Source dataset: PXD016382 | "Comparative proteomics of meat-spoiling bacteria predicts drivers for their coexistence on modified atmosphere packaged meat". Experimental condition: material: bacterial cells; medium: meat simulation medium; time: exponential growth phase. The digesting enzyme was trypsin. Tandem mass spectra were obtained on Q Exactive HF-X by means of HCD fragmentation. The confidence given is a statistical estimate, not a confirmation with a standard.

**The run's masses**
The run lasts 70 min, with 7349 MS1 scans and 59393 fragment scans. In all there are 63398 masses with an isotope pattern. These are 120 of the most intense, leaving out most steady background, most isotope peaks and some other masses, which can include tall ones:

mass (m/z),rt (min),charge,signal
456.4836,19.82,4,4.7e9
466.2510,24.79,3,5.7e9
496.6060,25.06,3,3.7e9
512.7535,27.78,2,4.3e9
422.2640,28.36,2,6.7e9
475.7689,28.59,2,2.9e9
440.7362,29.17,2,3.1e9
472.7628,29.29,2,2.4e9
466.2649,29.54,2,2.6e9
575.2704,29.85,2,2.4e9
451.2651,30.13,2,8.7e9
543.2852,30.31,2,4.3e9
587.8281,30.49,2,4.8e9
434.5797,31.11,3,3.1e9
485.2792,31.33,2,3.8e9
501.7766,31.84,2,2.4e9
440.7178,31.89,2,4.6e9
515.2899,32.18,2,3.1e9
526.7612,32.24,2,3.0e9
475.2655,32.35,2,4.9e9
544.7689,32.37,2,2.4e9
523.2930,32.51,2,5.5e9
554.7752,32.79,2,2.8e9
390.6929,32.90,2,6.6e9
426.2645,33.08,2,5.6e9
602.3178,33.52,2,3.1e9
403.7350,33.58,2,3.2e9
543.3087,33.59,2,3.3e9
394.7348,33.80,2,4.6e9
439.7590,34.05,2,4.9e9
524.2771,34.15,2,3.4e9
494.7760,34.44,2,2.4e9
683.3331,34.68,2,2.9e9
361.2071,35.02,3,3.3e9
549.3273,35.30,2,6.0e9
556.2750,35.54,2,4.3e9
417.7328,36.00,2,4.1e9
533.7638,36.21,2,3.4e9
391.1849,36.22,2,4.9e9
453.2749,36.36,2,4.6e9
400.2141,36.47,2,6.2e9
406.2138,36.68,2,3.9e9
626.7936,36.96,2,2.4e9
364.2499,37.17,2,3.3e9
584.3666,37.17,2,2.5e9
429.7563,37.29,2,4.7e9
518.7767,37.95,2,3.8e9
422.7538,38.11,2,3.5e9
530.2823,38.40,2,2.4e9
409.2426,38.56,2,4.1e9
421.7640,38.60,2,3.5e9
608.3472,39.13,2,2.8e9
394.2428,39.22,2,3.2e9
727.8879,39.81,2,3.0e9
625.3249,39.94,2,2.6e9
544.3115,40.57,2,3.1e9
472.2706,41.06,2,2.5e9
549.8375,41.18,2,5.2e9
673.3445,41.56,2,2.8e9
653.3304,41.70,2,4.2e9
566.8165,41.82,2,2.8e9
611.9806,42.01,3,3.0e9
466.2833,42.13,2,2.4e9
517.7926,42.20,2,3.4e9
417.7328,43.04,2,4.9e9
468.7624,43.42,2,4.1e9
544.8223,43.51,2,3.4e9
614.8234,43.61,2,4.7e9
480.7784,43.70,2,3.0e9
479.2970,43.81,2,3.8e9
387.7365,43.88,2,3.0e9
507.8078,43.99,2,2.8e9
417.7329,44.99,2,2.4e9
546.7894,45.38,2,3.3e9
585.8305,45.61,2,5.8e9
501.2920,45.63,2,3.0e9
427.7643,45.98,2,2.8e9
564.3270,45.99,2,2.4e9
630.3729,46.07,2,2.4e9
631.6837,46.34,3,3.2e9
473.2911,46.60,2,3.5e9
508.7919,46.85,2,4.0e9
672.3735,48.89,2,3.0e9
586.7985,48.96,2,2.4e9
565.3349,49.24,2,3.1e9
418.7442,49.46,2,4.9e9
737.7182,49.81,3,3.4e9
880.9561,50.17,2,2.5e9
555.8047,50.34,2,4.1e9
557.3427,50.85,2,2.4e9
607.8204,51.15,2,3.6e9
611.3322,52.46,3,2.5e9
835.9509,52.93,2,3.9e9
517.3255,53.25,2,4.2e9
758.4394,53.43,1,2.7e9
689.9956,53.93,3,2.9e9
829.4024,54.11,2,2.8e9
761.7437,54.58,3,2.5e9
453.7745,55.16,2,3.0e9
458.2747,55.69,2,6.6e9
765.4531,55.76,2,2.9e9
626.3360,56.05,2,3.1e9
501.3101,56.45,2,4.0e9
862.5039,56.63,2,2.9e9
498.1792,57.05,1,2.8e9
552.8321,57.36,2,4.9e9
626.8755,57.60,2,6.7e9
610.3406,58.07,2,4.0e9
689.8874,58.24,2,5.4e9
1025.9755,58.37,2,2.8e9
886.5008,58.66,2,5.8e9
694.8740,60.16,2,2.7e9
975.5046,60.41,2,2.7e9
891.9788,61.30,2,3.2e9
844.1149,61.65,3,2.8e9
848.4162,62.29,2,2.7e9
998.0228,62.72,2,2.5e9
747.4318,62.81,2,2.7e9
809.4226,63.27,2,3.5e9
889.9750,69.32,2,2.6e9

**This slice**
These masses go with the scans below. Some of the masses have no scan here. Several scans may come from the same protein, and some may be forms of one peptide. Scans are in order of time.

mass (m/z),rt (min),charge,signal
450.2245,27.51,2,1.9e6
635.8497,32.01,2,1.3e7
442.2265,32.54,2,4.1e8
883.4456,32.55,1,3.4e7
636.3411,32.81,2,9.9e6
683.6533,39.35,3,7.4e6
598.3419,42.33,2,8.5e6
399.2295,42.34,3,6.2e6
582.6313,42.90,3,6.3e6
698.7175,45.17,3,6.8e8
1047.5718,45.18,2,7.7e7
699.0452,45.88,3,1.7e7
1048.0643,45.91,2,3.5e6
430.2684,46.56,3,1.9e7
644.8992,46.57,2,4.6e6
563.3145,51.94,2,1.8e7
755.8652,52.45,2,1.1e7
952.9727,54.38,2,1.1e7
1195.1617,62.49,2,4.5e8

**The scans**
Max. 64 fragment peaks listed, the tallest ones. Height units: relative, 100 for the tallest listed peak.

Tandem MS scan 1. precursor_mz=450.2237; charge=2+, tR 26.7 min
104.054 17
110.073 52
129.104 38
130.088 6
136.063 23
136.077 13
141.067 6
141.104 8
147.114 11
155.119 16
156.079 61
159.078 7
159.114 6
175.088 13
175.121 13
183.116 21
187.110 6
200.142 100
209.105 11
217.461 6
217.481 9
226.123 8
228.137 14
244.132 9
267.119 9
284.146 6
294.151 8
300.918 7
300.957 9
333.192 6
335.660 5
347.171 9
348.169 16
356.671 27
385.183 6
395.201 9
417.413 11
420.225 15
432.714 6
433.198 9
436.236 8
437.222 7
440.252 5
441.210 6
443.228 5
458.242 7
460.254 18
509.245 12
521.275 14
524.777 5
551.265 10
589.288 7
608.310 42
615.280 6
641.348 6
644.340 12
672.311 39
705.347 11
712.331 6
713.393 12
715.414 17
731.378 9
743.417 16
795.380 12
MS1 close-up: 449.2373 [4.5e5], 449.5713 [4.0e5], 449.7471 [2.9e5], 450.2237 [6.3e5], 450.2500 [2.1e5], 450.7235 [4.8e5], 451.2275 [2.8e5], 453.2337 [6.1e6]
Sequence: NIYNTM(+15.99)K
Estimated confidence: 99%
Assignments:
- y1, 147.11
- y2, 294.15
- y3, 395.20
- y4, 509.25
- y5, 672.31
- b2, 228.14
- y1-H2O, 129.10
- y1-NH3, 130.09
- y5-CH4SO, 608.31
- a2, 200.14
- immonium M, 104.05
- immonium Y, 136.08

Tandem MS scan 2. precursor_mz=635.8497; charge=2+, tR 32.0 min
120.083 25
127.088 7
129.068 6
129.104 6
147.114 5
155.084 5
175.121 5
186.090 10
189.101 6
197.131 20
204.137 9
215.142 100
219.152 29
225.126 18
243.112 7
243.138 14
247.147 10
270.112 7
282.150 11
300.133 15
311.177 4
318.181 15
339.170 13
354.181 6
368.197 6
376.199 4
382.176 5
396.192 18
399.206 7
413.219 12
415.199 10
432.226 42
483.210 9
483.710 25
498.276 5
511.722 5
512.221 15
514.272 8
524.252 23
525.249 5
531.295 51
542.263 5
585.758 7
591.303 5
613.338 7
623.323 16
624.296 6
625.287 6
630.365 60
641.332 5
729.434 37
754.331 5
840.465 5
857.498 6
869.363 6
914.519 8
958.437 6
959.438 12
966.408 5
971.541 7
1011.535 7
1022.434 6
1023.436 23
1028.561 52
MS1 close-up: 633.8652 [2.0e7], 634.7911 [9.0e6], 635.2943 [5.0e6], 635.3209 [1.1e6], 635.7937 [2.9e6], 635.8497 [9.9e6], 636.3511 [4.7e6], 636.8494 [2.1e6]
Sequence: EIGGGQVVVNNGK
Estimated confidence: 99%
Assignments:
- y1, 147.11
- y2, 204.14
- y3, 318.18
- y4, 432.23
- y5, 531.30
- y6, 630.37
- y7, 729.43
- y8, 857.50
- y9, 914.52
- y10, 971.54
- y11, 1028.56
- b2, 243.14
- b6, 542.26
- b7, 641.33
- y1-H2O, 129.10
- y4-NH3, 415.20
- y5-NH3, 514.27
- y6-NH3, 613.34
- y8-NH3, 840.47
- y11-NH3, 1011.54
- b2-H2O, 225.13
- b3-H2O, 282.15
- b4-H2O, 339.17
- b5-H2O, 396.19
- b6-H2O, 524.25
- b7-H2O, 623.32
- a2, 215.14
- int GQ, 186.09
- int GGQ, 243.11
- int GGGQ, 300.13

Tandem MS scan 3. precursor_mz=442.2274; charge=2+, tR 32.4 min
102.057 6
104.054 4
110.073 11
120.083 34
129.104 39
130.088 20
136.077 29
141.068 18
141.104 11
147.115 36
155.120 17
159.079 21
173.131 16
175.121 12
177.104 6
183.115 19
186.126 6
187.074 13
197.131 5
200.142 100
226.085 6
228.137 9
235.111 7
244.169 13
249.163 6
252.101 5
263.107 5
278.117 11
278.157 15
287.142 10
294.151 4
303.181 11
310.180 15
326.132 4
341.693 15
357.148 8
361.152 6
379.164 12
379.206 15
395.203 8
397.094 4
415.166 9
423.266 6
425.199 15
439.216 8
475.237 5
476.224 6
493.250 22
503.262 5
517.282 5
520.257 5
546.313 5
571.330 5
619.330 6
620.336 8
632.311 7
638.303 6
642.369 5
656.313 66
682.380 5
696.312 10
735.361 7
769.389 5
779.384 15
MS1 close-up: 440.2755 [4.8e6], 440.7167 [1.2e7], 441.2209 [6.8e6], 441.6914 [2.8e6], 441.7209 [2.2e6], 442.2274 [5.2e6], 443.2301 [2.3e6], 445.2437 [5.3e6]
Against scan 1, this peptide measures about 15.99 Da lighter. Recurring here: that scan's b2 and y1. Moved by the same mass: scan 1's y2 to 278.16, y3 to 379.21, y4 to 493.25, y5 to 656.31.
Sequence: NIYNTMK
Estimated confidence: 99%
Assignments:
- y1, 147.12
- y2, 278.16
- y3, 379.21
- y4, 493.25
- y5, 656.31
- b2, 228.14
- y1-H2O, 129.10
- y1-NH3, 130.09
- y4-H2O, 475.24
- y4-NH3, 476.22
- y5-H2O, 638.30
- a2, 200.14
- int YN, 278.12
- int YNT-H2O, 361.15
- int YNT, 379.16
- immonium M, 104.05
- immonium Y, 136.08

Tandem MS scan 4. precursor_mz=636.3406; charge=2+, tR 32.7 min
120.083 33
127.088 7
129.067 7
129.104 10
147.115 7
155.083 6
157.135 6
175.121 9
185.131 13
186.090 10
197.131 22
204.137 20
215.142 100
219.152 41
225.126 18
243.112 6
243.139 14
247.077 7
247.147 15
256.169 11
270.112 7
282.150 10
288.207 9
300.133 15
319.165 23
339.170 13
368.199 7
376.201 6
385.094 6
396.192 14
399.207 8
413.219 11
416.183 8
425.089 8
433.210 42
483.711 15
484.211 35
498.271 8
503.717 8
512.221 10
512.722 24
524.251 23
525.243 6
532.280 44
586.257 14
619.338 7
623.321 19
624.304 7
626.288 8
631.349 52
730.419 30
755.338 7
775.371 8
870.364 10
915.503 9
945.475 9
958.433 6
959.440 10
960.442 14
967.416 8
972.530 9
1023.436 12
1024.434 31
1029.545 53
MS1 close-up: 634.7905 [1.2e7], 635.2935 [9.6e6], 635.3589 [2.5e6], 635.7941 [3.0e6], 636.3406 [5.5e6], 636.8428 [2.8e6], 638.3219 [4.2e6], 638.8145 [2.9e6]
Relative to scan 2, this peptide measures about 0.98 Da heavier. Shared peaks include scan 2's b2, y1 and y2. Shifted by that mass: scan 2's y3 to 319.17, y4 to 433.21, y5 to 532.28, y6 to 631.35, y7 to 730.42.
Sequence: EIGGGQVVVNN(+0.98)GK
Estimated confidence: 99%
Assignments:
- y1, 147.12
- y2, 204.14
- y3, 319.17
- y4, 433.21
- y5, 532.28
- y6, 631.35
- y7, 730.42
- y9, 915.50
- y10, 972.53
- y11, 1029.55
- b2, 243.14
- y1-H2O, 129.10
- y4-NH3, 416.18
- b2-H2O, 225.13
- b3-H2O, 282.15
- b4-H2O, 339.17
- b5-H2O, 396.19
- b6-H2O, 524.25
- b6-NH3, 525.24
- b7-H2O, 623.32
- b7-NH3, 624.30
- a2, 215.14
- int GQ, 186.09
- int GGQ, 243.11
- int GGGQ, 300.13

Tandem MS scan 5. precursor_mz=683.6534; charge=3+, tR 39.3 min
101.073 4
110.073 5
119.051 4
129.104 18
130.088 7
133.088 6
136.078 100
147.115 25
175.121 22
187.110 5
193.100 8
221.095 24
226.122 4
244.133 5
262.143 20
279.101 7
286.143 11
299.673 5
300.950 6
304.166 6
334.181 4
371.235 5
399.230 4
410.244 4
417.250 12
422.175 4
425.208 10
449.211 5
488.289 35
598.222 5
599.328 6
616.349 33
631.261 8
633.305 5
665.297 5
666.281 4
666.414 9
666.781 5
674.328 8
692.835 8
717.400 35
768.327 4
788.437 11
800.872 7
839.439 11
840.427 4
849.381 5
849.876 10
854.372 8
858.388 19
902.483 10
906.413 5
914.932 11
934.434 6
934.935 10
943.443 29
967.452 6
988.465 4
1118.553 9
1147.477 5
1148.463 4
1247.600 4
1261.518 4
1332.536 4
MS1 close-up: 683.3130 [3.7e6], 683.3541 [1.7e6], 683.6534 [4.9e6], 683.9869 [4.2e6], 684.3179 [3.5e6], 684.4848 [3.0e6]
Sequence: YGIDTDHESENATQALER
Estimated confidence: 99%
Assignments:
- y1, 175.12
- y2, 304.17
- y3, 417.25
- y4, 488.29
- y5, 616.35
- y6, 717.40
- y7, 788.44
- y8, 902.48
- y10, 1118.55
- y11, 1247.60
- y12++, 692.84
- y14++, 800.87
- y15++, 858.39
- y16++, 914.93
- y17++, 943.44
- b2, 221.10
- b3, 334.18
- b4, 449.21
- b10, 1147.48
- b11, 1261.52
- b11++, 631.26
- b12++, 666.78
- y5-NH3, 599.33
- y5-H2O++, 299.67
- y15-H2O++, 849.38
- y15-NH3++, 849.88
- y16-NH3++, 906.41
- y17-H2O++, 934.43
- y17-NH3++, 934.94
- a2, 193.10
- int GID, 286.14
- immonium Q, 101.07
- immonium H, 110.07
- immonium Y, 136.08

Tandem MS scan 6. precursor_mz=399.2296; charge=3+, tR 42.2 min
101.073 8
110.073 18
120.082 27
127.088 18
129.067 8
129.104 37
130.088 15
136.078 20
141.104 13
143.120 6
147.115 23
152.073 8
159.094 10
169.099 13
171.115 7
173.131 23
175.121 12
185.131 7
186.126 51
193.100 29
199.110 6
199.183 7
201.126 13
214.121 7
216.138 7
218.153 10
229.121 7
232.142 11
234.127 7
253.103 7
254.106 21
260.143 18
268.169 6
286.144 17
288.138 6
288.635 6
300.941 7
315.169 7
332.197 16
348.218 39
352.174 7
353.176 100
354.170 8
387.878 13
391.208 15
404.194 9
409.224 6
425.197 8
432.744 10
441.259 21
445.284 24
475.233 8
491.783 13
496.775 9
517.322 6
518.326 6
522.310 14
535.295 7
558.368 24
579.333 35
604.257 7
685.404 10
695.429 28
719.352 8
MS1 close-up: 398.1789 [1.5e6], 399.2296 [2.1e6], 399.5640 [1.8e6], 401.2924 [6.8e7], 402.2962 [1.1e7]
Sequence: NVTWHIINAK
Estimated confidence: 99%
Assignments:
- y1, 147.12
- y2, 218.15
- y3, 332.20
- y4, 445.28
- y5, 558.37
- y6, 695.43
- y6++, 348.22
- y7++, 441.26
- y8++, 491.78
- b2, 214.12
- b3, 315.17
- b7++, 432.74
- y1-H2O, 129.10
- y1-NH3, 130.09
- y2-NH3, 201.13
- a2, 186.13
- int TWH, 425.20
- immonium H, 110.07
- immonium W, 159.09

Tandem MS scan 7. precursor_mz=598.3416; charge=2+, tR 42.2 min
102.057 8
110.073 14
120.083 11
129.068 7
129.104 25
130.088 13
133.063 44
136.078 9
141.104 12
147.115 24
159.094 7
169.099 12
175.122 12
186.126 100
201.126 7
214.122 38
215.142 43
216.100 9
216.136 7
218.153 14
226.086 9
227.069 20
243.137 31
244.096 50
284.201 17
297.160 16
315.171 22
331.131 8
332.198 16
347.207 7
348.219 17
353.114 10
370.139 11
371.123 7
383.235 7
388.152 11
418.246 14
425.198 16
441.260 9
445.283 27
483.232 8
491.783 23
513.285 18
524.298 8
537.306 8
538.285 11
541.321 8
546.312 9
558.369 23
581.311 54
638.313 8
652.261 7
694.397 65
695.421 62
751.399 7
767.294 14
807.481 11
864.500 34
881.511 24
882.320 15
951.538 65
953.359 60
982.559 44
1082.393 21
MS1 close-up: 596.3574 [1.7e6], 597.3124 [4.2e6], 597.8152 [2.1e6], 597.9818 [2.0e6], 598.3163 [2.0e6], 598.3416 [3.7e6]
Same neutral mass as scan 6, at another charge and at about the same time. The peaks in common include that scan's y1, y2, y3, y4, y5, y6++, y7++ and y8++.
Sequence: NVTWHIINAK
Estimated confidence: 99%
Assignments:
- y1, 147.12
- y2, 218.15
- y3, 332.20
- y4, 445.28
- y5, 558.37
- y6++, 348.22
- y7, 881.51
- y7++, 441.26
- y8, 982.56
- y8++, 491.78
- y9++, 541.32
- b2, 214.12
- b3, 315.17
- b5, 638.31
- b6, 751.40
- y1-H2O, 129.10
- y1-NH3, 130.09
- y2-NH3, 201.13
- b3-H2O, 297.16
- a2, 186.13
- int TWH, 425.20
- int TWHI, 538.29
- immonium H, 110.07
- immonium W, 159.09
Another precursor seems to contribute: DQSGIIYAATR, 2+, precursor 597.82. Ions: y1 175.12, b2 244.10, b3 331.13, y3 347.21, b4 388.15, y4 418.25, y5 581.31, y6 694.40, y7 807.48, y8 864.50, y9 951.54

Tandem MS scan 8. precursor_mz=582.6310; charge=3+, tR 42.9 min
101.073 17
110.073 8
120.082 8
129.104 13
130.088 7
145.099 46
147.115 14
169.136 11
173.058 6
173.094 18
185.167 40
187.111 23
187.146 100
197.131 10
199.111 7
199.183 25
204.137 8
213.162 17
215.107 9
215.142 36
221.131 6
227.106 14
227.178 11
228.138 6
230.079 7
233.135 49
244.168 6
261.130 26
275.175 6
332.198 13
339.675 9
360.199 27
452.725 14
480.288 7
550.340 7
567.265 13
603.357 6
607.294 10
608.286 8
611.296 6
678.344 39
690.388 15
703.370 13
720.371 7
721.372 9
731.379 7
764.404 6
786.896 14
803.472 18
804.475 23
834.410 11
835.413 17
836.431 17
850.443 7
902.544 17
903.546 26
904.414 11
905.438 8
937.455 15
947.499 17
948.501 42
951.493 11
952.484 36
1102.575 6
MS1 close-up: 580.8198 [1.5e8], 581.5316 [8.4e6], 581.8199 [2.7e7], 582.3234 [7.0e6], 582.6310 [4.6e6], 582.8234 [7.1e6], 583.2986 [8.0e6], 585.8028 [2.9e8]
Sequence: TANDIQHEGAIDFSVK as its M+1 isotope
Estimated confidence: 65%
Assignments:
- y1, 147.12
- y4, 480.29
- y10, 1102.58
- y14++, 786.90
- b2, 173.09
- y1-H2O, 129.10
- y1-NH3, 130.09
- y6-H2O, 690.39
- y9-H2O, 947.50
- a2, 145.10
- immonium Q, 101.07
- immonium H, 110.07
- immonium F, 120.08
- y9-H2O 13C, 948.50

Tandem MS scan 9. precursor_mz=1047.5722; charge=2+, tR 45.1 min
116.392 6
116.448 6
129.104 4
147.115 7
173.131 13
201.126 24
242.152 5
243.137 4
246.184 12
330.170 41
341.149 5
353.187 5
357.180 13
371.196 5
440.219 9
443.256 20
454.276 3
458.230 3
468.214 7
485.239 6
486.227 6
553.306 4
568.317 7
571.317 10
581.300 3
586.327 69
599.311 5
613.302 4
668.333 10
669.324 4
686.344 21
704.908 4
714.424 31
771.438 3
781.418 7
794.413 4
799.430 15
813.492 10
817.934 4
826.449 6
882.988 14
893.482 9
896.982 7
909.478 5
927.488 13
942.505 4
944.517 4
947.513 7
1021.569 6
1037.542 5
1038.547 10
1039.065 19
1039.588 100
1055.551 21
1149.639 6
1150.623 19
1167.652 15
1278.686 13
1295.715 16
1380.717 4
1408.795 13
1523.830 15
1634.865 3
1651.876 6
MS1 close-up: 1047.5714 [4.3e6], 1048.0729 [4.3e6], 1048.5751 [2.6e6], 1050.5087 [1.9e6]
Sequence: SLELQDLQQPEVKPNEVK
Estimated confidence: 99%
Assignments:
- y1, 147.12
- y2, 246.18
- y5, 586.33
- y6, 714.42
- y7, 813.49
- y9, 1039.59
- y10, 1167.65
- y11, 1295.72
- y12, 1408.80
- y12++, 704.91
- y13, 1523.83
- y14, 1651.88
- y14++, 826.45
- y15++, 882.99
- y16++, 947.51
- b2, 201.13
- b3, 330.17
- b4, 443.26
- b5, 571.32
- b6, 686.34
- b7, 799.43
- b8, 927.49
- b9, 1055.55
- b12, 1380.72
- y1-H2O, 129.10
- y5-H2O, 568.32
- y10-H2O, 1149.64
- y10-NH3, 1150.62
- y11-NH3, 1278.69
- y14-NH3, 1634.87
- y14-NH3++, 817.93
- b5-H2O, 553.31
- b6-H2O, 668.33
- b6-NH3, 669.32
- b7-H2O, 781.42
- b8-H2O, 909.48
- b9-H2O, 1037.54
- a2, 173.13
- a7, 771.44
- p-NH3++, 1039.07
- int LQ, 242.15
- int LE, 243.14
- int PNE, 341.15
- int ELQ-H2O, 353.19
- int LQD, 357.18
- int ELQ, 371.20
- int PNEV, 440.22
- int QDLQ, 485.24
- int ELQD, 486.23

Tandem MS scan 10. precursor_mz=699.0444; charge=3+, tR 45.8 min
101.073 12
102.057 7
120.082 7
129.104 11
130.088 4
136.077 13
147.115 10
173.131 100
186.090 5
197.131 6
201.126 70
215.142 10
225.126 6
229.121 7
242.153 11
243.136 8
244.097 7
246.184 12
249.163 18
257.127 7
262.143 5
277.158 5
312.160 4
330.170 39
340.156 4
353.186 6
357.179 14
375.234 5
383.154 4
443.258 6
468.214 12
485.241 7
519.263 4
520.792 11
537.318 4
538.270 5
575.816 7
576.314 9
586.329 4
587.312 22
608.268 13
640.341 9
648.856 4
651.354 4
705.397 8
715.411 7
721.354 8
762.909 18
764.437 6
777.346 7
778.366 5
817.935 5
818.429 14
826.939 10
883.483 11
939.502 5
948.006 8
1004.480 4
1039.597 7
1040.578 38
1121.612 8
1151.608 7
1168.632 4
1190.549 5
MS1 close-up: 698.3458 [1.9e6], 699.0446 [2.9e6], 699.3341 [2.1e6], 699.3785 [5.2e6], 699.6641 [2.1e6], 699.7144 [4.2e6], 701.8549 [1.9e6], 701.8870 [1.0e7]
Compared with scan 9, this peptide measures about 0.98 Da heavier. Shared peaks include that scan's b2, b3, b4, y1 and y2. Moved by the same mass, divided by the ion's charge: that scan's y5 to 587.31, y6 to 715.41, y9 to 1040.58, y10 to 1168.63, y12++ to 705.40.
Sequence: SLELQDLQQPEVKPN(+0.98)EVK
Estimated confidence: 95%
Assignments:
- y1, 147.12
- y2, 246.18
- y3, 375.23
- y5, 587.31
- y6, 715.41
- y9, 1040.58
- y9++, 520.79
- y10, 1168.63
- y11++, 648.86
- y12++, 705.40
- y13++, 762.91
- y14++, 826.94
- y15++, 883.48
- y16++, 948.01
- b2, 201.13
- b3, 330.17
- b4, 443.26
- y1-H2O, 129.10
- y1-NH3, 130.09
- y10-NH3, 1151.61
- y10-H2O++, 575.82
- y10-NH3++, 576.31
- y11-NH3++, 640.34
- y14-H2O++, 817.94
- y14-NH3++, 818.43
- y16-NH3++, 939.50
- b3-H2O, 312.16
- a2, 173.13
- int LE-CO, 215.14
- int LE-H2O, 225.13
- int DL, 229.12
- int LQ, 242.15
- int LE, 243.14
- int QD, 244.10
- int QQ, 257.13
- int LQD, 357.18
- int QDLQ, 485.24
- immonium Q, 101.07
- immonium E, 102.06

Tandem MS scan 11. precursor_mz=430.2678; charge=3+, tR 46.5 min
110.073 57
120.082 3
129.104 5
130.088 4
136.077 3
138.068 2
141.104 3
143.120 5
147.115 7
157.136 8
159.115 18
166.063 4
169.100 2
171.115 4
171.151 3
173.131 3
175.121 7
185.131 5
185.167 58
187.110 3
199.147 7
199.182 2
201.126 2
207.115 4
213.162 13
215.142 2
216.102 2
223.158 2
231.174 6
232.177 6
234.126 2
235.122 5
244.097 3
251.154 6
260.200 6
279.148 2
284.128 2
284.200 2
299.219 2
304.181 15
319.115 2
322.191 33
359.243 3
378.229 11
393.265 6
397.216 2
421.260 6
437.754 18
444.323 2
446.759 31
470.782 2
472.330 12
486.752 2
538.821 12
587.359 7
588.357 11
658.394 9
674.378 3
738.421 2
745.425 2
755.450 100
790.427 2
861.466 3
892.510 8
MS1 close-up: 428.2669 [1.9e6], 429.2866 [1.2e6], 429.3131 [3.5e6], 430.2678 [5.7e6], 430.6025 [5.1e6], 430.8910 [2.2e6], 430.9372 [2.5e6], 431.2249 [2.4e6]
Sequence: LVAIHPADIIAR
Estimated confidence: 99%
Assignments:
- y1, 175.12
- y3, 359.24
- y4, 472.33
- y5, 587.36
- y6, 658.39
- y7, 755.45
- y7++, 378.23
- y8, 892.51
- y8++, 446.76
- y10++, 538.82
- y11++, 588.36
- b2, 213.16
- b3, 284.20
- y7-NH3, 738.42
- y8-H2O++, 437.75
- a2, 185.17
- int PA-CO, 141.10
- int VA-CO, 143.12
- int AI-CO, 157.14
- int PA, 169.10
- int VA, 171.12
- int AI, 185.13
- int IH-CO, 223.16
- int HP, 235.12
- int IH, 251.15
- int PAD, 284.13
- int AIH, 322.19
- int PADI, 397.22
- int VAIH, 421.26
- immonium H, 110.07

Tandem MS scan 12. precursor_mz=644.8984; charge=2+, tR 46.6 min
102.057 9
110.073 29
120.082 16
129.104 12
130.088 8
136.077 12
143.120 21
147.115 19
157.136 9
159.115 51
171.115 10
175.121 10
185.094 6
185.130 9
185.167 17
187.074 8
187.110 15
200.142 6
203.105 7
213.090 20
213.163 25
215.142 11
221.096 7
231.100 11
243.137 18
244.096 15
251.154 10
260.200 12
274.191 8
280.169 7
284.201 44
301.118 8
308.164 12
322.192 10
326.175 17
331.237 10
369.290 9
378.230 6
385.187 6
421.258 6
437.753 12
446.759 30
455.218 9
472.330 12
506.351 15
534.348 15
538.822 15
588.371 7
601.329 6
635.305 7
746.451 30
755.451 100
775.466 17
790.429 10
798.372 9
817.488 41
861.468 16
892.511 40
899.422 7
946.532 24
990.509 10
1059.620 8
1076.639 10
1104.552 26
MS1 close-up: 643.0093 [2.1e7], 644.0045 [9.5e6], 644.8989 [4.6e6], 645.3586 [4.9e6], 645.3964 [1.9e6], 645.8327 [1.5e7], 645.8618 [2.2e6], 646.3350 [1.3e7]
The same neutral mass as scan 11, at another charge and at about the same time. The peaks in common include scan 11's b3, y1, y4, y7, y7++, y8, y8++ and y10++.
Sequence: LVAIHPADIIAR
Estimated confidence: 99%
Assignments:
- y1, 175.12
- y4, 472.33
- y7, 755.45
- y7++, 378.23
- y8, 892.51
- y8++, 446.76
- y10, 1076.64
- y10++, 538.82
- b2, 213.16
- b3, 284.20
- b5, 534.35
- y8-H2O++, 437.75
- a2, 185.17
- a5, 506.35
- int AIH, 322.19
- immonium H, 110.07

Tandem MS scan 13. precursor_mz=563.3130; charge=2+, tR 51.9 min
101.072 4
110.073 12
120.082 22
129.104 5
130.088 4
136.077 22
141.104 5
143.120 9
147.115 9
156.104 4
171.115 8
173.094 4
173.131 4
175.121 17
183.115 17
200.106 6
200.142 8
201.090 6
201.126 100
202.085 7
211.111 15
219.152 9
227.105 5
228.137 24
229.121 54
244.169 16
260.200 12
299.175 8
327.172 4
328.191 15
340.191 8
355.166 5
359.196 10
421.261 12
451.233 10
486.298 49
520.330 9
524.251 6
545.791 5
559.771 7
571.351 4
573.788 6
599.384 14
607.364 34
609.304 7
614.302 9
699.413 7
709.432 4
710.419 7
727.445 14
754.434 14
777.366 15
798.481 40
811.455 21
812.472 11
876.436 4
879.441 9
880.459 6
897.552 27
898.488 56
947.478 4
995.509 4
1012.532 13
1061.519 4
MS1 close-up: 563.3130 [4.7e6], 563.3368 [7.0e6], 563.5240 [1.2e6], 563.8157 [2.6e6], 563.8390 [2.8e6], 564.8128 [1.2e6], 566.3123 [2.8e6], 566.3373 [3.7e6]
Sequence: LNSGFSVFVR
Estimated confidence: 99%
Assignments:
- y1, 175.12
- y3, 421.26
- y4, 520.33
- y5, 607.36
- y6, 754.43
- y7, 811.46
- y8, 898.49
- y9, 1012.53
- b2, 228.14
- y9-NH3, 995.51
- b2-NH3, 211.11
- b4-NH3, 355.17
- a2, 200.14
- immonium F, 120.08
Another precursor seems to contribute: DIVAQLPEIK, 2+, precursor 563.34. Ions: y1 147.12, b2 229.12, y2 260.20, b3 328.19, y4 486.30, y5 599.38, y6 727.45, y7 798.48, y8 897.55

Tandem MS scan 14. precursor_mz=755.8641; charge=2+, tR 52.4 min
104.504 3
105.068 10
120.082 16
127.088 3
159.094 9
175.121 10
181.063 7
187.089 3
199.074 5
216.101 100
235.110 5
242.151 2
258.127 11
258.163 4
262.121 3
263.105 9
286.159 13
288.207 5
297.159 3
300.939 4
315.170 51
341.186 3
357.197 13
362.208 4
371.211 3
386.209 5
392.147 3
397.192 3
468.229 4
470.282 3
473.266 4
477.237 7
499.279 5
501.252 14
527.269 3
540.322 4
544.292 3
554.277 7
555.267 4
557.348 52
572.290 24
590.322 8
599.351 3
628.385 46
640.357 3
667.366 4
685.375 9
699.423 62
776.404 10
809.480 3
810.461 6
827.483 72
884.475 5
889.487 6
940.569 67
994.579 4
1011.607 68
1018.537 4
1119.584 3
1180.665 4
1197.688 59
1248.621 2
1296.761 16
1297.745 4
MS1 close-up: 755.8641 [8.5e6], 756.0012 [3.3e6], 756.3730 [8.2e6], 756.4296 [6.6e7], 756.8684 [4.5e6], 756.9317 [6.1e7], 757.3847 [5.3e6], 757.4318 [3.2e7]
Sequence: FDETELWIDNTK
Estimated confidence: 90%
Assignments:
- y3, 362.21
- y4, 477.24
- y5, 590.32
- y6, 776.40
- y7, 889.49
- y8, 1018.54
- y9, 1119.58
- y10, 1248.62
- b2, 263.11
- b3, 392.15
- y8-NH3++, 501.25
- a2, 235.11
- immonium F, 120.08
- immonium W, 159.09
Another precursor seems to contribute: SQVWALQAAPTALR, 2+, precursor 756.43. Ions: y1 175.12, b2 216.10, y2 288.21, b3 315.17, y5 557.35, b5 572.29, y6 628.39, b6 685.38, y7 699.42, y8 827.48, b8 884.48, y9 940.57, y10 1011.61, y11 1197.69, y12 1296.76

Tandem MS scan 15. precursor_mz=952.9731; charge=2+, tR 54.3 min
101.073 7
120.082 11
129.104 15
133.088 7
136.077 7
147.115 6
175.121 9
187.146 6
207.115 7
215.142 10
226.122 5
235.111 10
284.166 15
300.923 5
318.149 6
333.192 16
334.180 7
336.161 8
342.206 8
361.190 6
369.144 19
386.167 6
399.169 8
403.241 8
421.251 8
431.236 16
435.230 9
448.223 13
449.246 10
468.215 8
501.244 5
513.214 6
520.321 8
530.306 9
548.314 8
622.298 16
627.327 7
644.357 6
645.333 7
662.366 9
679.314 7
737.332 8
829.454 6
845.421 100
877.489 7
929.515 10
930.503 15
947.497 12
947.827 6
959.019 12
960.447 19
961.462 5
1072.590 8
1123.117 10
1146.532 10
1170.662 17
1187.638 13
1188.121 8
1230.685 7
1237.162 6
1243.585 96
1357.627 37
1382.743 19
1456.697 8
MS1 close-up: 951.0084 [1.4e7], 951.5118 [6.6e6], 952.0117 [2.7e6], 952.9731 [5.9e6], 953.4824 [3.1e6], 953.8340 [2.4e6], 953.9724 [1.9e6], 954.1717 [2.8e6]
Sequence: LTSFVNPWDPNSVDASR
Estimated confidence: 99%
Assignments:
- y1, 175.12
- y3, 333.19
- y4, 448.22
- y8, 845.42
- y9, 960.45
- y10, 1146.53
- y11, 1243.59
- y11++, 622.30
- y12, 1357.63
- y12++, 679.31
- y13, 1456.70
- b2, 215.14
- b4, 449.25
- b5, 548.31
- b3-H2O, 284.17
- b4-H2O, 431.24
- b5-H2O, 530.31
- b6-NH3, 645.33
- a2, 187.15
- a4, 421.25
- a5, 520.32
- int SF-CO, 207.12
- int SF, 235.11
- int TSF-H2O, 318.15
- int SFV, 334.18
- int TSF, 336.16
- int FVN, 361.19
- int PWD, 399.17
- int TSFV, 435.23
- int NPWD, 513.21
- immonium F, 120.08

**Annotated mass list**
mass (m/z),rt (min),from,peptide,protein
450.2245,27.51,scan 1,NIYNTM(+15.99)K,Sorbitol dehydrogenase (A0A9Q3SVY3)
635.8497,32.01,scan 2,EIGGGQVVVNNGK,ade
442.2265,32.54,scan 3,NIYNTMK,Sorbitol dehydrogenase (A0A9Q3SVY3)
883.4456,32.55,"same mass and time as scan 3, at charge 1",NIYNTMK,Sorbitol dehydrogenase (A0A9Q3SVY3)
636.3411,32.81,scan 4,EIGGGQVVVNN(+0.98)GK,ade
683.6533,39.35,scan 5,YGIDTDHESENATQALER,ade
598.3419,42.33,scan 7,NVTWHIINAK,ade
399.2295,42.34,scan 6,NVTWHIINAK,ade
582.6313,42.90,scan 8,TANDIQHEGAIDFSVK as its M+1 isotope (uncertain),"ade, if the peptide is right"
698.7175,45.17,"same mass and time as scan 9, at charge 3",SLELQDLQQPEVKPNEVK,Sorbitol dehydrogenase (A0A9Q3SVY3)
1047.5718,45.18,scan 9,SLELQDLQQPEVKPNEVK,Sorbitol dehydrogenase (A0A9Q3SVY3)
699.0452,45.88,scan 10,SLELQDLQQPEVKPN(+0.98)EVK,Sorbitol dehydrogenase (A0A9Q3SVY3)
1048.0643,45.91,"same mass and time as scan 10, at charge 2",SLELQDLQQPEVKPN(+0.98)EVK,Sorbitol dehydrogenase (A0A9Q3SVY3)
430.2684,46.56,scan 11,LVAIHPADIIAR,Probable peptidoglycan glycosyltransferase FtsW (A0ABM9UZD9)
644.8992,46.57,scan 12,LVAIHPADIIAR,Probable peptidoglycan glycosyltransferase FtsW (A0ABM9UZD9)
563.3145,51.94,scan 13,LNSGFSVFVR,ade
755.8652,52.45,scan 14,FDETELWIDNTK,ade
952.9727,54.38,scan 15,LTSFVNPWDPNSVDASR,Probable peptidoglycan glycosyltransferase FtsW (A0ABM9UZD9)
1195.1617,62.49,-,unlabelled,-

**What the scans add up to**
- Scans 1, 3, 9 and 10: 2 peptides of Sorbitol dehydrogenase (C122C_0949, A0A9Q3SVY3). These scans cover residues 11-28 and 211-217 of its 338 residues.
- Scans 2, 4, 5, 6, 7, 13 and 14: 5 peptides of Adenine deaminase (ade, A0ABM9UYW2). These scans cover residues 10-19, 28-39, 210-237 and 469-481 of its 557 residues. Scan 8 may belong here too.
- Scans 11, 12 and 15: 2 peptides of Probable peptidoglycan glycosyltransferase FtsW (C122C_1938, A0ABM9UZD9). These scans cover residues 225-241 and 379-390 of its 394 residues.